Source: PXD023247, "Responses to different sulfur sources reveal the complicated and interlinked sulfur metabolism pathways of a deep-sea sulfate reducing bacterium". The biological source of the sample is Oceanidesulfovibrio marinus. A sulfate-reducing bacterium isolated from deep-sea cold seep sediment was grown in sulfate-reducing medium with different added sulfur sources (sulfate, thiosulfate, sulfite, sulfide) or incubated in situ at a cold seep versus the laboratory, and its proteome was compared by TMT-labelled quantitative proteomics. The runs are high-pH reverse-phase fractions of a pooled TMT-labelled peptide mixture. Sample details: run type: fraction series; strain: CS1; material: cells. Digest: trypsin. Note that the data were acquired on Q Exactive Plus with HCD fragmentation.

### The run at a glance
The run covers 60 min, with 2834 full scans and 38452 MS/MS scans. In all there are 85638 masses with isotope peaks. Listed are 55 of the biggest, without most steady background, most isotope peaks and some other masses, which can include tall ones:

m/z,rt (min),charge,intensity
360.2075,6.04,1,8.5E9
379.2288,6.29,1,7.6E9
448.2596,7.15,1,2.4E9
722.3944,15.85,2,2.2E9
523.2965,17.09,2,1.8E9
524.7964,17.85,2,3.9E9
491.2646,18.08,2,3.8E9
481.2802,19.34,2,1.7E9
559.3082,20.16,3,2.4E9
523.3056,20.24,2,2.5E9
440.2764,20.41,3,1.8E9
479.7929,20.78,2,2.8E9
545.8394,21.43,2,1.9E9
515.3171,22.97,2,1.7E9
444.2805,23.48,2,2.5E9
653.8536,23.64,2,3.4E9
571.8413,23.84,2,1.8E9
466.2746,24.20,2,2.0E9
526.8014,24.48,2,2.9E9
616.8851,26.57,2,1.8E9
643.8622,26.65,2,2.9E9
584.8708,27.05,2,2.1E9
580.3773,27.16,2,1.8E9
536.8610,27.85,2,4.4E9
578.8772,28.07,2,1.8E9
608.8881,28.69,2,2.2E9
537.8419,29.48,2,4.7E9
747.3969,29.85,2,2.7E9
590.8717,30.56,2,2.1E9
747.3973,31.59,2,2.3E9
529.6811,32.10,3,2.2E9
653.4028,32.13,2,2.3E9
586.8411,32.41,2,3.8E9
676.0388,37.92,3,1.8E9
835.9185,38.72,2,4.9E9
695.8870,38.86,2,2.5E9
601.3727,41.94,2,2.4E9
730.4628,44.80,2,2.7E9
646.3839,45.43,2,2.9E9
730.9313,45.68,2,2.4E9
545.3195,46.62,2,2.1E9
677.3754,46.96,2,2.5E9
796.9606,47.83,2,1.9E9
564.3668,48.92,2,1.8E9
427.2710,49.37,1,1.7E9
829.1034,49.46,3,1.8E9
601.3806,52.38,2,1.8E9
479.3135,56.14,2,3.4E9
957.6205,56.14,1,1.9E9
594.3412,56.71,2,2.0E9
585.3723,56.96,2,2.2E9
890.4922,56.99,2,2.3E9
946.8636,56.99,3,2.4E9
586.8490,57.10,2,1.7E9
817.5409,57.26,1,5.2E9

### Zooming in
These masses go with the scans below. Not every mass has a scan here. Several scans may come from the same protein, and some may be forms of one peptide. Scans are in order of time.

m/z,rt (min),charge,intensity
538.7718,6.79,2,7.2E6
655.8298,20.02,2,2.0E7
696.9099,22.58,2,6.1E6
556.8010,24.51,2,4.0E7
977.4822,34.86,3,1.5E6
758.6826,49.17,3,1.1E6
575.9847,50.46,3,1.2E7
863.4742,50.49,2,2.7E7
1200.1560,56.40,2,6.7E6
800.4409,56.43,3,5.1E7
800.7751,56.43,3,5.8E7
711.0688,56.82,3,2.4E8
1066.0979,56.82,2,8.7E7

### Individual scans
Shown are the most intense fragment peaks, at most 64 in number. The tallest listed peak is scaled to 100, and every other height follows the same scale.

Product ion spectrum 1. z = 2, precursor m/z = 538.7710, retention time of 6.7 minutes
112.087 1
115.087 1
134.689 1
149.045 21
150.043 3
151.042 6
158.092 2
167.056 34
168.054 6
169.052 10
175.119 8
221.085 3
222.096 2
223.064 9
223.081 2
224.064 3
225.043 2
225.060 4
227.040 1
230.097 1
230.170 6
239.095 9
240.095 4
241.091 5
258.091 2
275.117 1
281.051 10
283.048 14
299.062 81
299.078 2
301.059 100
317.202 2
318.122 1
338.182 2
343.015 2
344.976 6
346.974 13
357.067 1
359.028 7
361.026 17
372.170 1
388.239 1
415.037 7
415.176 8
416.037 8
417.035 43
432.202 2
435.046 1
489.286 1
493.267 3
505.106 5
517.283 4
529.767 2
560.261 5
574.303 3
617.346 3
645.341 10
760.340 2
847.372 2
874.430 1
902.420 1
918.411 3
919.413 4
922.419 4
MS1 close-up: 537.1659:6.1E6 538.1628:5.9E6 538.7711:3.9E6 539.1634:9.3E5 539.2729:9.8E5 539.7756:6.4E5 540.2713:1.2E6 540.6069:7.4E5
Proposed peptide: (+229.16)-SAEGAPC(+57.02)R
Estimated confidence: very likely, 90%
From: Aconitate hydratase A (E8L03_09675, A0ABX6NHU3)
Fragment assignments:
112.087 1 R-NH3 immonium
115.087 1 unknown
134.689 1 unknown
149.045 21 unknown
150.043 3 unknown
151.042 6 unknown
158.092 2 y1-NH3
167.056 34 unknown
168.054 6 unknown
169.052 10 unknown
175.119 8 y1
221.085 3 unknown
222.096 2 unknown
223.064 9 unknown
223.081 2 unknown
224.064 3 unknown
225.043 2 unknown
225.060 4 unknown
227.040 1 unknown
230.097 1 unknown
230.170 6 tag ion
239.095 9 unknown
240.095 4 unknown
241.091 5 unknown
258.091 2 unknown
275.117 1 unknown
281.051 10 unknown
283.048 14 unknown
299.062 81 unknown
299.078 2 unknown
301.059 100 unknown
317.202 2 b1
318.122 1 y2-NH3
338.182 2 unknown
343.015 2 unknown
344.976 6 unknown
346.974 13 unknown
357.067 1 unknown
359.028 7 unknown
361.026 17 unknown
372.170 1 unknown
388.239 1 b2
415.037 7 unknown
415.176 8 y3-NH3
416.037 8 unknown
417.035 43 unknown
432.202 2 y3
435.046 1 unknown
489.286 1 a3
493.267 3 unknown
505.106 5 unknown
517.283 4 b3
529.767 2 precursor-H2O(2+)
560.261 5 y5
574.303 3 b4
617.346 3 a5
645.341 10 b5
760.340 2 y7
847.372 2 unknown
874.430 1 a7
902.420 1 b7
918.411 3 unknown
919.413 4 unknown
922.419 4 unknown

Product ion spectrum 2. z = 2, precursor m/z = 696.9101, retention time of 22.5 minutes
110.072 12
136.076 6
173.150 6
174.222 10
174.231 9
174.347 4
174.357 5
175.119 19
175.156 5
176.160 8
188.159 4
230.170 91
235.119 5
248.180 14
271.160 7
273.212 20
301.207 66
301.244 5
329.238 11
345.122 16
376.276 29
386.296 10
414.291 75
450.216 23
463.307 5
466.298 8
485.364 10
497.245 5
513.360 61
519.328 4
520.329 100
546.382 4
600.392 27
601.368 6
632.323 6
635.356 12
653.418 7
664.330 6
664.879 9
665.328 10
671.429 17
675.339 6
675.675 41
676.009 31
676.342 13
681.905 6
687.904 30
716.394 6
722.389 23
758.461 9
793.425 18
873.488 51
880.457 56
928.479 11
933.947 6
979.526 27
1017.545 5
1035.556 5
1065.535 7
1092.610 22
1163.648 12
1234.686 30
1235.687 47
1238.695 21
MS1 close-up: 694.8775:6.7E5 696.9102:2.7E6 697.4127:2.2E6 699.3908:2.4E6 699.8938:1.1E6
Proposed peptide: (+229.16)-ALVSASDGSK(+229.16)
Estimated confidence: near certain, 99%
From: Mechanosensitive ion channel (E8L03_16900, A0ABX6NLC2)
Fragment assignments:
110.072 12 unknown
136.076 6 unknown
173.150 6 unknown
174.222 10 unknown
174.231 9 unknown
174.347 4 unknown
174.357 5 unknown
175.119 19 unknown
175.156 5 unknown
176.160 8 unknown
188.159 4 unknown
230.170 91 tag ion
235.119 5 unknown
248.180 14 unknown
271.160 7 unknown
273.212 20 a1
301.207 66 b1
301.244 5 unknown
329.238 11 unknown
345.122 16 unknown
376.276 29 y1
386.296 10 a2
414.291 75 b2
450.216 23 unknown
463.307 5 y2
466.298 8 unknown
485.364 10 a3
497.245 5 unknown
513.360 61 b3
519.328 4 unknown
520.329 100 y3
546.382 4 unknown
600.392 27 b4
601.368 6 unknown
632.323 6 unknown
635.356 12 y4
653.418 7 b5-H2O
664.330 6 unknown
664.879 9 unknown
665.328 10 unknown
671.429 17 b5
675.339 6 unknown
675.675 41 unknown
676.009 31 unknown
676.342 13 unknown
681.905 6 unknown
687.904 30 precursor-H2O(2+)
716.394 6 unknown
722.389 23 y5
758.461 9 b6
793.425 18 y6
873.488 51 b7
880.457 56 y7
928.479 11 unknown
933.947 6 unknown
979.526 27 y8
1017.545 5 b9
1035.556 5 unknown
1065.535 7 unknown
1092.610 22 y9
1163.648 12 unknown
1234.686 30 unknown
1235.687 47 unknown
1238.695 21 unknown
Likely interfering peptide: (+229.16)-VHPDDAEILR (2+, m/z 697.39): y1 175.119, b2 466.298, y5 601.368, y6 716.394, y8 928.479, y9 1065.535

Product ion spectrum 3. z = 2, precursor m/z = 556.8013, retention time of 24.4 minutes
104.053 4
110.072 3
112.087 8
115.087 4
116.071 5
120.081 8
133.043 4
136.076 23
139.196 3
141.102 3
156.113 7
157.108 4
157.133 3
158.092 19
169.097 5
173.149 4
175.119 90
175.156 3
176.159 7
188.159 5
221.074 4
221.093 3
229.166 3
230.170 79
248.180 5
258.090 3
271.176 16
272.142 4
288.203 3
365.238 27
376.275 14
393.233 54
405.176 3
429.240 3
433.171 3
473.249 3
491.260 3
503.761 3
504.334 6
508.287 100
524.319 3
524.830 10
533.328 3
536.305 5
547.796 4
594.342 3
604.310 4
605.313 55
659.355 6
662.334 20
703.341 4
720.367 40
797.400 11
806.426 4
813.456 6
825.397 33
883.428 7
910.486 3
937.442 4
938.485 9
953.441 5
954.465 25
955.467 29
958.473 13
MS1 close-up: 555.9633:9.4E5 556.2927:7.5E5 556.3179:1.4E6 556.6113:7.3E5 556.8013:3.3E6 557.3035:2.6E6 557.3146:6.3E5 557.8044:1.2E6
Proposed peptide: (+229.16)-YPDGYLR
Estimated confidence: near certain, 98%
From: SagB/ThcOx family dehydrogenase (E8L03_08870, A0ABX6NFF8)
Fragment assignments:
104.053 4 unknown
110.072 3 unknown
112.087 8 R-NH3 immonium
115.087 4 unknown
116.071 5 unknown
120.081 8 unknown
133.043 4 unknown
136.076 23 Y immonium
139.196 3 unknown
141.102 3 unknown
156.113 7 unknown
157.108 4 y1-H2O
157.133 3 unknown
158.092 19 y1-NH3
169.097 5 unknown
173.149 4 unknown
175.119 90 y1
175.156 3 unknown
176.159 7 unknown
188.159 5 unknown
221.074 4 unknown
221.093 3 internal GY
229.166 3 unknown
230.170 79 tag ion
248.180 5 unknown
258.090 3 unknown
271.176 16 y2-NH3
272.142 4 unknown
288.203 3 y2
365.238 27 a1
376.275 14 unknown
393.233 54 b1
405.176 3 unknown
429.240 3 unknown
433.171 3 internal PDGY
473.249 3 unknown
491.260 3 y4-NH3
503.761 3 unknown
504.334 6 unknown
508.287 100 y4
524.319 3 unknown
524.830 10 unknown
533.328 3 unknown
536.305 5 unknown
547.796 4 precursor-H2O(2+)
594.342 3 unknown
604.310 4 unknown
605.313 55 b3
659.355 6 unknown
662.334 20 b4
703.341 4 y6-NH3
720.367 40 y6
797.400 11 a5
806.426 4 unknown
813.456 6 unknown
825.397 33 b5
883.428 7 unknown
910.486 3 a6
937.442 4 unknown
938.485 9 b6
953.441 5 unknown
954.465 25 unknown
955.467 29 unknown
958.473 13 unknown

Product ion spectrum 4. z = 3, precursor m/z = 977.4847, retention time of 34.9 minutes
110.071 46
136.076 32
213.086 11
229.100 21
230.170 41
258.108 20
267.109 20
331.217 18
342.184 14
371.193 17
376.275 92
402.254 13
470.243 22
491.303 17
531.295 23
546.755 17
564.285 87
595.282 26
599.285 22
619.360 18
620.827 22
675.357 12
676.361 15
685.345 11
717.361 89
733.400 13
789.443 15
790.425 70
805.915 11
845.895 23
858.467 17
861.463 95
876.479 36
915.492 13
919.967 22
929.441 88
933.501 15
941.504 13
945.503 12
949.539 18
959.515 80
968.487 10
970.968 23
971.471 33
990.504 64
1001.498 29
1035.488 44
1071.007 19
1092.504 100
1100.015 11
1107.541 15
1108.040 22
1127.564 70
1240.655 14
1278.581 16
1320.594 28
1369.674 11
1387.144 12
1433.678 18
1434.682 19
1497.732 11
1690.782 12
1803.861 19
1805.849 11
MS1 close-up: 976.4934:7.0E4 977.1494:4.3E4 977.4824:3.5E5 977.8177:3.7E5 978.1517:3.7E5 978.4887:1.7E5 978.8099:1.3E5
Proposed peptide: (+229.16)-TAEGEPDYPMIQEIHEAGNQDK(+229.16)
Estimated confidence: near certain, 99%
From: SagB/ThcOx family dehydrogenase (E8L03_08870, A0ABX6NFF8)
Fragment assignments:
110.071 46 H immonium
136.076 32 Y immonium
213.086 11 internal PD
229.100 21 internal PM
230.170 41 tag ion
258.108 20 internal QE
267.109 20 internal HE
331.217 18 b1
342.184 14 internal PMI
371.193 17 internal IQE
376.275 92 y1
402.254 13 b2
470.243 22 internal PMIQ
491.303 17 y2
531.295 23 b3
546.755 17 unknown
564.285 87 y8(2+)
595.282 26 unknown
599.285 22 internal PMIQE
619.360 18 y3
620.827 22 y9(2+)
675.357 12 unknown
676.361 15 unknown
685.345 11 y10(2+)
717.361 89 b5
733.400 13 y4
789.443 15 unknown
790.425 70 y5
805.915 11 y12(2+)
845.895 23 unknown
858.467 17 unknown
861.463 95 y6
876.479 36 unknown
915.492 13 unknown
919.967 22 y14(2+)
929.441 88 b7
933.501 15 unknown
941.504 13 unknown
945.503 12 unknown
949.539 18 unknown
959.515 80 unknown
968.487 10 unknown
970.968 23 b15(2+)
971.471 33 precursor-H2O(3+)
990.504 64 y7
1001.498 29 y15(2+)
1035.488 44 b16(2+)
1071.007 19 b17(2+)
1092.504 100 b8
1100.015 11 unknown
1107.541 15 y17(2+)
1108.040 22 y17(2+) isotope
1127.564 70 y8
1240.655 14 y9
1278.581 16 unknown
1320.594 28 b10
1369.674 11 unknown
1387.144 12 unknown
1433.678 18 b11
1434.682 19 b11 isotope
1497.732 11 unknown
1690.782 12 b13
1803.861 19 b14
1805.849 11 unknown

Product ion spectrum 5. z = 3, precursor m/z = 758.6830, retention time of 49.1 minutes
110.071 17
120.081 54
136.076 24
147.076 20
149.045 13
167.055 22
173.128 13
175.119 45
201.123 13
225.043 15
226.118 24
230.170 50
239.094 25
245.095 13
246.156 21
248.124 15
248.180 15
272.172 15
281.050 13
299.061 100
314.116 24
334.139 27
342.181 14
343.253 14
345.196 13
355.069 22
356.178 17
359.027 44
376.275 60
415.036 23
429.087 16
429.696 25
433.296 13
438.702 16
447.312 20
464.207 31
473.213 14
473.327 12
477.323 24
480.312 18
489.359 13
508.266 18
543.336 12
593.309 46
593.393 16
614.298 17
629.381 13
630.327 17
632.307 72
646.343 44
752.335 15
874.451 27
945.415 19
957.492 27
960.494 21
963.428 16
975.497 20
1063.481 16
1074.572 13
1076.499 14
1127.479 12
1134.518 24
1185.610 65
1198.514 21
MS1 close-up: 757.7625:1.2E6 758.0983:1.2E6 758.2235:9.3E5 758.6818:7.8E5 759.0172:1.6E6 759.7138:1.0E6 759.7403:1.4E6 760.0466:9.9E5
Proposed peptide: (+229.16)-EEGSPM(+15.99)SIADLM(+15.99)EDFWR
Estimated confidence: very likely, 90%
From: Hsp20/alpha crystallin family protein (DQK91_00595, A0A6P1ZPM8)
Fragment assignments:
110.071 17 unknown
120.081 54 F immonium
136.076 24 unknown
147.076 20 unknown
149.045 13 unknown
167.055 22 unknown
173.128 13 unknown
175.119 45 y1
201.123 13 unknown
225.043 15 unknown
226.118 24 unknown
230.170 50 tag ion
239.094 25 unknown
245.095 13 unknown
246.156 21 unknown
248.124 15 unknown
248.180 15 unknown
272.172 15 unknown
281.050 13 unknown
299.061 100 unknown
314.116 24 unknown
334.139 27 unknown
342.181 14 unknown
343.253 14 unknown
345.196 13 unknown
355.069 22 unknown
356.178 17 unknown
359.027 44 unknown
376.275 60 unknown
415.036 23 unknown
429.087 16 unknown
429.696 25 unknown
433.296 13 unknown
438.702 16 unknown
447.312 20 unknown
464.207 31 unknown
473.213 14 unknown
473.327 12 unknown
477.323 24 unknown
480.312 18 unknown
489.359 13 unknown
508.266 18 y3
543.336 12 unknown
593.309 46 unknown
593.393 16 unknown
614.298 17 b4-H2O
629.381 13 unknown
630.327 17 unknown
632.307 72 b4
646.343 44 unknown
752.335 15 y5
874.451 27 unknown
945.415 19 b7-H2O
957.492 27 unknown
960.494 21 unknown
963.428 16 b7
975.497 20 unknown
1063.481 16 y8-CH4SO
1074.572 13 unknown
1076.499 14 unknown
1127.479 12 y8
1134.518 24 y9-CH4SO
1185.610 65 unknown
1198.514 21 y9

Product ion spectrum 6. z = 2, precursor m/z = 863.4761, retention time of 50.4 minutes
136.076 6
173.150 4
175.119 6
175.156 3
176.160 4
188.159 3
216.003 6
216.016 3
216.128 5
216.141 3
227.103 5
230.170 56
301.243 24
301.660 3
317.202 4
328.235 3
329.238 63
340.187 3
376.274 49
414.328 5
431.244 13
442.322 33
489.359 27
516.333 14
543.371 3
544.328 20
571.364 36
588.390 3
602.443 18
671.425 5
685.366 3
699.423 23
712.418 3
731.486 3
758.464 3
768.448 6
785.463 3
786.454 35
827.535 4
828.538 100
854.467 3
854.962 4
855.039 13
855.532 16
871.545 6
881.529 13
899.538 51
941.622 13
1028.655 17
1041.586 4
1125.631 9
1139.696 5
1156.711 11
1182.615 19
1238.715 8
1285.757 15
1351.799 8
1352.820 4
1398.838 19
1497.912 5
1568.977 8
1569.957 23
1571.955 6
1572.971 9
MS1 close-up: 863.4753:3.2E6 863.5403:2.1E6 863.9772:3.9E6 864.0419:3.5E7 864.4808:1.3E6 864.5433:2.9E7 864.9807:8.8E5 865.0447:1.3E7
Proposed peptide: (+229.16)-SNIPAISEYIFSR
Estimated confidence: very likely, 90%
From: Aconitate hydratase A (E8L03_09675, A0ABX6NHU3)
Fragment assignments:
136.076 6 Y immonium
173.150 4 unknown
175.119 6 y1
175.156 3 unknown
176.160 4 unknown
188.159 3 unknown
216.003 6 unknown
216.016 3 unknown
216.128 5 unknown
216.141 3 unknown
227.103 5 unknown
230.170 56 tag ion
301.243 24 unknown
301.660 3 unknown
317.202 4 b1
328.235 3 unknown
329.238 63 unknown
340.187 3 unknown
376.274 49 unknown
414.328 5 unknown
431.244 13 b2
442.322 33 unknown
489.359 27 unknown
516.333 14 a3
543.371 3 unknown
544.328 20 b3
571.364 36 unknown
588.390 3 unknown
602.443 18 unknown
671.425 5 unknown
685.366 3 y5
699.423 23 unknown
712.418 3 b5
731.486 3 unknown
758.464 3 unknown
768.448 6 unknown
785.463 3 unknown
786.454 35 unknown
827.535 4 unknown
828.538 100 unknown
854.467 3 precursor-H2O(2+)
854.962 4 precursor-NH3(2+)
855.039 13 unknown
855.532 16 unknown
871.545 6 unknown
881.529 13 unknown
899.538 51 unknown
941.622 13 unknown
1028.655 17 unknown
1041.586 4 b8
1125.631 9 unknown
1139.696 5 unknown
1156.711 11 unknown
1182.615 19 y10
1238.715 8 unknown
1285.757 15 unknown
1351.799 8 unknown
1352.820 4 unknown
1398.838 19 unknown
1497.912 5 unknown
1568.977 8 unknown
1569.957 23 unknown
1571.955 6 unknown
1572.971 9 unknown
Likely interfering peptide: (+229.16)-VIEQSLPEILK(+229.16) (2+, m/z 864.04): y1 376.274, b2 442.322, y2 489.359, b3 571.364, y3 602.443, b4 699.423, y4 731.486, b5 786.454, y5 828.538, b6 899.538, y6 941.622, y7 1028.655, b8 1125.631, y8 1156.711, b9 1238.715, y9 1285.757, b10 1351.799, y10 1398.838

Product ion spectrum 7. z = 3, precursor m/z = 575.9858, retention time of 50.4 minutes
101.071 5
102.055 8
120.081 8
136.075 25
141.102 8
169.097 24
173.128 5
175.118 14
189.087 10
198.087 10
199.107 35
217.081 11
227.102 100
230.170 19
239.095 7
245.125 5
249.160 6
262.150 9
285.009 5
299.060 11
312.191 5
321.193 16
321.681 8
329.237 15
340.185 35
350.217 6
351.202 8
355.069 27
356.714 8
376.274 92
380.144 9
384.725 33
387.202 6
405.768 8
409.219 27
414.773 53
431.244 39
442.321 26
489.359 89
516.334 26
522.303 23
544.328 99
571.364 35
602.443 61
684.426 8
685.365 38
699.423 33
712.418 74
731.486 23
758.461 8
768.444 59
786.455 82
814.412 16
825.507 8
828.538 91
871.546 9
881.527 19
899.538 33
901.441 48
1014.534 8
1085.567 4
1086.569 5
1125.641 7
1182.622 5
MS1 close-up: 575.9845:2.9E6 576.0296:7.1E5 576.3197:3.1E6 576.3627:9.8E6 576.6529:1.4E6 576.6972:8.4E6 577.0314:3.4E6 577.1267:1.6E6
The same neutral mass as scan 6, at another charge and at about the same time. The peaks in common include scan 6's b2, b3, b5, y1, y5 and y10.
Proposed peptide: (+229.16)-SNIPAISEYIFSR
Estimated confidence: near certain, 99%
From: Aconitate hydratase A (E8L03_09675, A0ABX6NHU3)
Fragment assignments:
101.071 5 unknown
102.055 8 E immonium
120.081 8 F immonium
136.075 25 Y immonium
141.102 8 unknown
169.097 24 unknown
173.128 5 unknown
175.118 14 y1
189.087 10 unknown
198.087 10 unknown
199.107 35 unknown
217.081 11 unknown
227.102 100 unknown
230.170 19 tag ion
239.095 7 unknown
245.125 5 y2-NH3
249.160 6 unknown
262.150 9 y2
285.009 5 unknown
299.060 11 unknown
312.191 5 unknown
321.193 16 unknown
321.681 8 unknown
329.237 15 unknown
340.185 35 unknown
350.217 6 unknown
351.202 8 unknown
355.069 27 unknown
356.714 8 unknown
376.274 92 unknown
380.144 9 internal SEY
384.725 33 unknown
387.202 6 unknown
405.768 8 unknown
409.219 27 y3
414.773 53 unknown
431.244 39 b2
442.321 26 unknown
489.359 89 unknown
516.334 26 a3
522.303 23 y4
544.328 99 b3
571.364 35 unknown
602.443 61 unknown
684.426 8 a5
685.365 38 y5
699.423 33 unknown
712.418 74 b5
731.486 23 unknown
758.461 8 unknown
768.444 59 unknown
786.455 82 unknown
814.412 16 y6
825.507 8 b6
828.538 91 unknown
871.546 9 unknown
881.527 19 unknown
899.538 33 unknown
901.441 48 y7
1014.534 8 y8
1085.567 4 y9
1086.569 5 y9 isotope
1125.641 7 unknown
1182.622 5 y10

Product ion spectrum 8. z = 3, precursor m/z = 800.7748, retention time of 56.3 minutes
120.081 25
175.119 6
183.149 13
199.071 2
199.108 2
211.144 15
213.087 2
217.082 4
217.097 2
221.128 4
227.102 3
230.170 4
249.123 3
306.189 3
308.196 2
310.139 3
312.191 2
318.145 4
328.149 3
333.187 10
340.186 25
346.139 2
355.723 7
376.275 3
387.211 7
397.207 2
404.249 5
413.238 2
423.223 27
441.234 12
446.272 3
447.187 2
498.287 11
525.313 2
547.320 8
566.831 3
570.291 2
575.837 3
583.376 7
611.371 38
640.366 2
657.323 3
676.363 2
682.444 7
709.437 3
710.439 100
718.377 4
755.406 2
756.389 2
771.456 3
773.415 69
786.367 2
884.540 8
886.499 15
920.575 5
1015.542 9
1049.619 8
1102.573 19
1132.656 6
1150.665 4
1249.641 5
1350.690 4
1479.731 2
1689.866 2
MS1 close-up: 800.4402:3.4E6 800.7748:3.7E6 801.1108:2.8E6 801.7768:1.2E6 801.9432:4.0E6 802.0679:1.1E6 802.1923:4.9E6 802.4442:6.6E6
Proposed peptide: (+229.16)-GPNIVPLETFSELPETIGTR picked at isotope +1
Estimated confidence: near certain, 99%
From: Aconitate hydratase A (E8L03_09675, A0ABX6NHU3)
Fragment assignments:
120.081 25 F immonium
175.119 6 y1
183.149 13 internal PL-CO
199.071 2 internal SE-H2O
199.108 2 internal PE-CO
211.144 15 internal PL
213.087 2 unknown
217.082 4 internal SE
217.097 2 unknown
221.128 4 internal TF-CO
227.102 3 internal PE
230.170 4 tag ion
249.123 3 internal TF
306.189 3 unknown
308.196 2 unknown
310.139 3 internal PET-H2O
312.191 2 unknown
318.145 4 unknown
328.149 3 internal PET
333.187 10 y3
340.186 25 internal PLE
346.139 2 unknown
355.723 7 unknown
376.275 3 unknown
387.211 7 y7(2+)
397.207 2 unknown
404.249 5 unknown
413.238 2 unknown
423.223 27 unknown
441.234 12 internal PLET
446.272 3 y4
447.187 2 unknown
498.287 11 b3
525.313 2 unknown
547.320 8 y5
566.831 3 unknown
570.291 2 unknown
575.837 3 unknown
583.376 7 a4
611.371 38 b4
640.366 2 unknown
657.323 3 unknown
676.363 2 y6
682.444 7 a5
709.437 3 unknown
710.439 100 b5
718.377 4 unknown
755.406 2 y7-H2O
756.389 2 y7-NH3
771.456 3 unknown
773.415 69 y7
786.367 2 unknown
884.540 8 unknown
886.499 15 y8
920.575 5 b7
1015.542 9 y9
1049.619 8 b8
1102.573 19 y10
1132.656 6 b9-H2O
1150.665 4 b9
1249.641 5 y11
1350.690 4 y12
1479.731 2 y13
1689.866 2 y15

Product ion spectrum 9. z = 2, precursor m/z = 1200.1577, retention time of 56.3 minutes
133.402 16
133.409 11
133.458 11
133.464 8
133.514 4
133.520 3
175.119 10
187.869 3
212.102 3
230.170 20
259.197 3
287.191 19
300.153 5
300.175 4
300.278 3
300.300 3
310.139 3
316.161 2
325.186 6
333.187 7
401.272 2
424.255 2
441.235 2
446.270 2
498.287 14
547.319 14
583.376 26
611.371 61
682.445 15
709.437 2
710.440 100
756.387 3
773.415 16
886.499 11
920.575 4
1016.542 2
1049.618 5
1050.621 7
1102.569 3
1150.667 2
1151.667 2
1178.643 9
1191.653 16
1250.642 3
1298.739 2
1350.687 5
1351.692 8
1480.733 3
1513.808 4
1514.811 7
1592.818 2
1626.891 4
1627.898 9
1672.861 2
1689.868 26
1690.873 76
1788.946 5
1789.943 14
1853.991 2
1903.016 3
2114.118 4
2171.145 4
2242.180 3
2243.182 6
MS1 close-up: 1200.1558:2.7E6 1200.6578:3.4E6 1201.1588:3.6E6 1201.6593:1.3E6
Proposed peptide: (+229.16)-GPNIVPLETFSELPETIGTR
Estimated confidence: near certain, 99%
From: Aconitate hydratase A (E8L03_09675, A0ABX6NHU3)
Fragment assignments:
133.402 16 unknown
133.409 11 unknown
133.458 11 unknown
133.464 8 unknown
133.514 4 unknown
133.520 3 unknown
175.119 10 y1
187.869 3 unknown
212.102 3 internal PN
230.170 20 tag ion
259.197 3 a1
287.191 19 b1
300.153 5 unknown
300.175 4 unknown
300.278 3 unknown
300.300 3 unknown
310.139 3 unknown
316.161 2 y3-NH3
325.186 6 internal PNI
333.187 7 y3
401.272 2 unknown
424.255 2 internal PNIV
441.235 2 internal PLET
446.270 2 y4
498.287 14 b3
547.319 14 y5
583.376 26 a4
611.371 61 b4
682.445 15 a5
709.437 2 unknown
710.440 100 b5
756.387 3 y7-NH3
773.415 16 y7
886.499 11 y8
920.575 4 b7
1016.542 2 unknown
1049.618 5 b8
1050.621 7 b8 isotope
1102.569 3 y10
1150.667 2 b9
1151.667 2 b9 isotope
1178.643 9 unknown
1191.653 16 unknown
1250.642 3 unknown
1298.739 2 unknown
1350.687 5 y12
1351.692 8 y12 isotope
1480.733 3 unknown
1513.808 4 b12
1514.811 7 unknown
1592.818 2 y14
1626.891 4 b13
1627.898 9 unknown
1672.861 2 unknown
1689.868 26 y15
1690.873 76 unknown
1788.946 5 y16
1789.943 14 unknown
1853.991 2 unknown
1903.016 3 unknown
2114.118 4 unknown
2171.145 4 unknown
2242.180 3 unknown
2243.182 6 unknown

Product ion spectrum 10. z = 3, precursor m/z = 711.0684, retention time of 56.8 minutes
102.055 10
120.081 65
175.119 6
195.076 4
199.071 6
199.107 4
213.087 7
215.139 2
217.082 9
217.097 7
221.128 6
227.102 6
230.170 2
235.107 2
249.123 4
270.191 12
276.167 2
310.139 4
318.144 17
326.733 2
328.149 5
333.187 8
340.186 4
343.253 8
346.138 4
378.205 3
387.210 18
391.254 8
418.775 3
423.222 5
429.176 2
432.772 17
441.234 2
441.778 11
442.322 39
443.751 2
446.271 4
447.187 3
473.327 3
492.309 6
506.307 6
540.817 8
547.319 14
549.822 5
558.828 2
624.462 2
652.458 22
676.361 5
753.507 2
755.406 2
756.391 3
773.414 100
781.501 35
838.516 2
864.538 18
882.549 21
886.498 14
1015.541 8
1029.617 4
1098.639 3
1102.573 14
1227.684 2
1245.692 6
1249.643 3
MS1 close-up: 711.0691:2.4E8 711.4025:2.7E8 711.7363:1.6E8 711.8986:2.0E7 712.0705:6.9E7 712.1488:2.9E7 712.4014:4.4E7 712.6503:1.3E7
Compared with scan 9, the neutral mass is about 268.12 Da lighter. The peaks in common include scan 9's y1, y3, y4, y5, y7, y8 and y10. Moved by the same mass: that scan's b4 to 343.253 (b1 here), b5 to 442.322 (b2 here), b7 to 652.458 (b4 here), b8 to 781.501 (b5 here), b9 to 882.549 (b6 here).
Proposed peptide: (+229.16)-IVPLETFSELPETIGTR
Estimated confidence: near certain, 99%
From: Aconitate hydratase A (E8L03_09675, A0ABX6NHU3)
Fragment assignments:
102.055 10 E immonium
120.081 65 F immonium
175.119 6 y1
195.076 4 unknown
199.071 6 internal SE-H2O
199.107 4 internal PE-CO
213.087 7 unknown
215.139 2 internal TI
217.082 9 internal SE
217.097 7 internal FS-H2O
221.128 6 internal TF-CO
227.102 6 internal PE
230.170 2 tag ion
235.107 2 internal FS
249.123 4 internal TF
270.191 12 unknown
276.167 2 y2
310.139 4 internal PET-H2O
318.144 17 unknown
326.733 2 unknown
328.149 5 internal PET
333.187 8 y3
340.186 4 internal PLE
343.253 8 b1
346.138 4 unknown
378.205 3 y7-H2O(2+)
387.210 18 y7(2+)
391.254 8 unknown
418.775 3 unknown
423.222 5 unknown
429.176 2 unknown
432.772 17 unknown
441.234 2 internal PLET
441.778 11 unknown
442.322 39 b2
443.751 2 y8(2+)
446.271 4 y4
447.187 3 unknown
473.327 3 unknown
492.309 6 unknown
506.307 6 unknown
540.817 8 unknown
547.319 14 y5
549.822 5 unknown
558.828 2 unknown
624.462 2 a4
652.458 22 b4
676.361 5 y6
753.507 2 a5
755.406 2 y7-H2O
756.391 3 y7-NH3
773.414 100 y7
781.501 35 b5
838.516 2 unknown
864.538 18 b6-H2O
882.549 21 b6
886.498 14 y8
1015.541 8 y9
1029.617 4 b7
1098.639 3 b8-H2O
1102.573 14 y10
1227.684 2 b9-H2O
1245.692 6 b9
1249.643 3 y11

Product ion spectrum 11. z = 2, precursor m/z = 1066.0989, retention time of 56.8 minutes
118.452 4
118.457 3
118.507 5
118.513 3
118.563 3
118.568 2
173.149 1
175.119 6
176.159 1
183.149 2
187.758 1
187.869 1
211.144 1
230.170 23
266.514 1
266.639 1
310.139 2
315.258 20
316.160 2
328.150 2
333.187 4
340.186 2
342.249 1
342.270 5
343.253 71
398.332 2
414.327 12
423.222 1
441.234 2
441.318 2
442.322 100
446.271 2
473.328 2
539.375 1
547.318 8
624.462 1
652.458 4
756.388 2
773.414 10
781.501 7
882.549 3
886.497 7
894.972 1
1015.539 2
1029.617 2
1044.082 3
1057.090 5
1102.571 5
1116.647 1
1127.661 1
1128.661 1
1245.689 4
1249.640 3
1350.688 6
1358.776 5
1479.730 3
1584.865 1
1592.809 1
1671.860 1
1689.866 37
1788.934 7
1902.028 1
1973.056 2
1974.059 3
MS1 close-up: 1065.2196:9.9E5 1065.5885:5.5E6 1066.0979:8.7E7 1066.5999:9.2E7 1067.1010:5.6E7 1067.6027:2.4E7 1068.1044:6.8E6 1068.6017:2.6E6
Same neutral mass as scan 10, at another charge and at about the same time. Shared peaks include that scan's y3, y4, y5, y7, y8, y9, y10 and y11.
Proposed peptide: (+229.16)-IVPLETFSELPETIGTR
Estimated confidence: near certain, 99%
From: Aconitate hydratase A (E8L03_09675, A0ABX6NHU3)
Fragment assignments:
118.452 4 unknown
118.457 3 unknown
118.507 5 unknown
118.513 3 unknown
118.563 3 unknown
118.568 2 unknown
173.149 1 unknown
175.119 6 y1
176.159 1 unknown
183.149 2 internal PL-CO
187.758 1 unknown
187.869 1 unknown
211.144 1 internal PL
230.170 23 tag ion
266.514 1 unknown
266.639 1 unknown
310.139 2 internal PET-H2O
315.258 20 a1
316.160 2 y3-NH3
328.150 2 internal PET
333.187 4 y3
340.186 2 internal PLE
342.249 1 unknown
342.270 5 unknown
343.253 71 b1
398.332 2 unknown
414.327 12 a2
423.222 1 unknown
441.234 2 internal PLET
441.318 2 unknown
442.322 100 b2
446.271 2 y4
473.328 2 unknown
539.375 1 b3
547.318 8 y5
624.462 1 a4
652.458 4 b4
756.388 2 y7-NH3
773.414 10 y7
781.501 7 b5
882.549 3 b6
886.497 7 y8
894.972 1 y16(2+)
1015.539 2 y9
1029.617 2 b7
1044.082 3 unknown
1057.090 5 precursor-H2O(2+)
1102.571 5 y10
1116.647 1 b8
1127.661 1 unknown
1128.661 1 unknown
1245.689 4 b9
1249.640 3 y11
1350.688 6 y12
1358.776 5 b10
1479.730 3 y13
1584.865 1 b12
1592.809 1 y14
1671.860 1 y15-H2O
1689.866 37 y15
1788.934 7 y16
1902.028 1 unknown
1973.056 2 unknown
1974.059 3 unknown

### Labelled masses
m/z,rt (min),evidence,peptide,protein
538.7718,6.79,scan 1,(+229.16)-SAEGAPC(+57.02)R,Aconitate hydratase A (A0ABX6NHU3)
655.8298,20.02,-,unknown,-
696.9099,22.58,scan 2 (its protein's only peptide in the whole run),(+229.16)-ALVSASDGSK(+229.16),Mechanosensitive ion channel (A0ABX6NLC2) (rests on one peptide)
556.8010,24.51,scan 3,(+229.16)-YPDGYLR,SagB/ThcOx family dehydrogenase (A0ABX6NFF8)
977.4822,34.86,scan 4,(+229.16)-TAEGEPDYPMIQEIHEAGNQDK(+229.16),SagB/ThcOx family dehydrogenase (A0ABX6NFF8)
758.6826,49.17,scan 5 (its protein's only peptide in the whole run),(+229.16)-EEGSPM(+15.99)SIADLM(+15.99)EDFWR,Hsp20/alpha crystallin family protein (A0A6P1ZPM8) (rests on one peptide)
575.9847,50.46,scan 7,(+229.16)-SNIPAISEYIFSR,Aconitate hydratase A (A0ABX6NHU3)
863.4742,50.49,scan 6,(+229.16)-SNIPAISEYIFSR,Aconitate hydratase A (A0ABX6NHU3)
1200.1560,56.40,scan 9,(+229.16)-GPNIVPLETFSELPETIGTR,Aconitate hydratase A (A0ABX6NHU3)
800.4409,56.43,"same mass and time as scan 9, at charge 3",(+229.16)-GPNIVPLETFSELPETIGTR,Aconitate hydratase A (A0ABX6NHU3)
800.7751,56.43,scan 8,(+229.16)-GPNIVPLETFSELPETIGTR picked at isotope +1,Aconitate hydratase A (A0ABX6NHU3)
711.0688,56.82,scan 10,(+229.16)-IVPLETFSELPETIGTR,Aconitate hydratase A (A0ABX6NHU3)
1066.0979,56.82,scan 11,(+229.16)-IVPLETFSELPETIGTR,Aconitate hydratase A (A0ABX6NHU3)

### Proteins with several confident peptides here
- Scans 1, 6, 7, 8, 9, 10 and 11: 4 peptides of Aconitate hydratase A (E8L03_09675, A0ABX6NHU3). These scans cover residues 452-471, 497-509 and 520-527 of its 649 residues.
- Scans 3 and 4: 2 peptides of SagB/ThcOx family dehydrogenase (E8L03_08870, A0ABX6NFF8). These scans cover residues 268-289 and 409-415 of its 519 residues.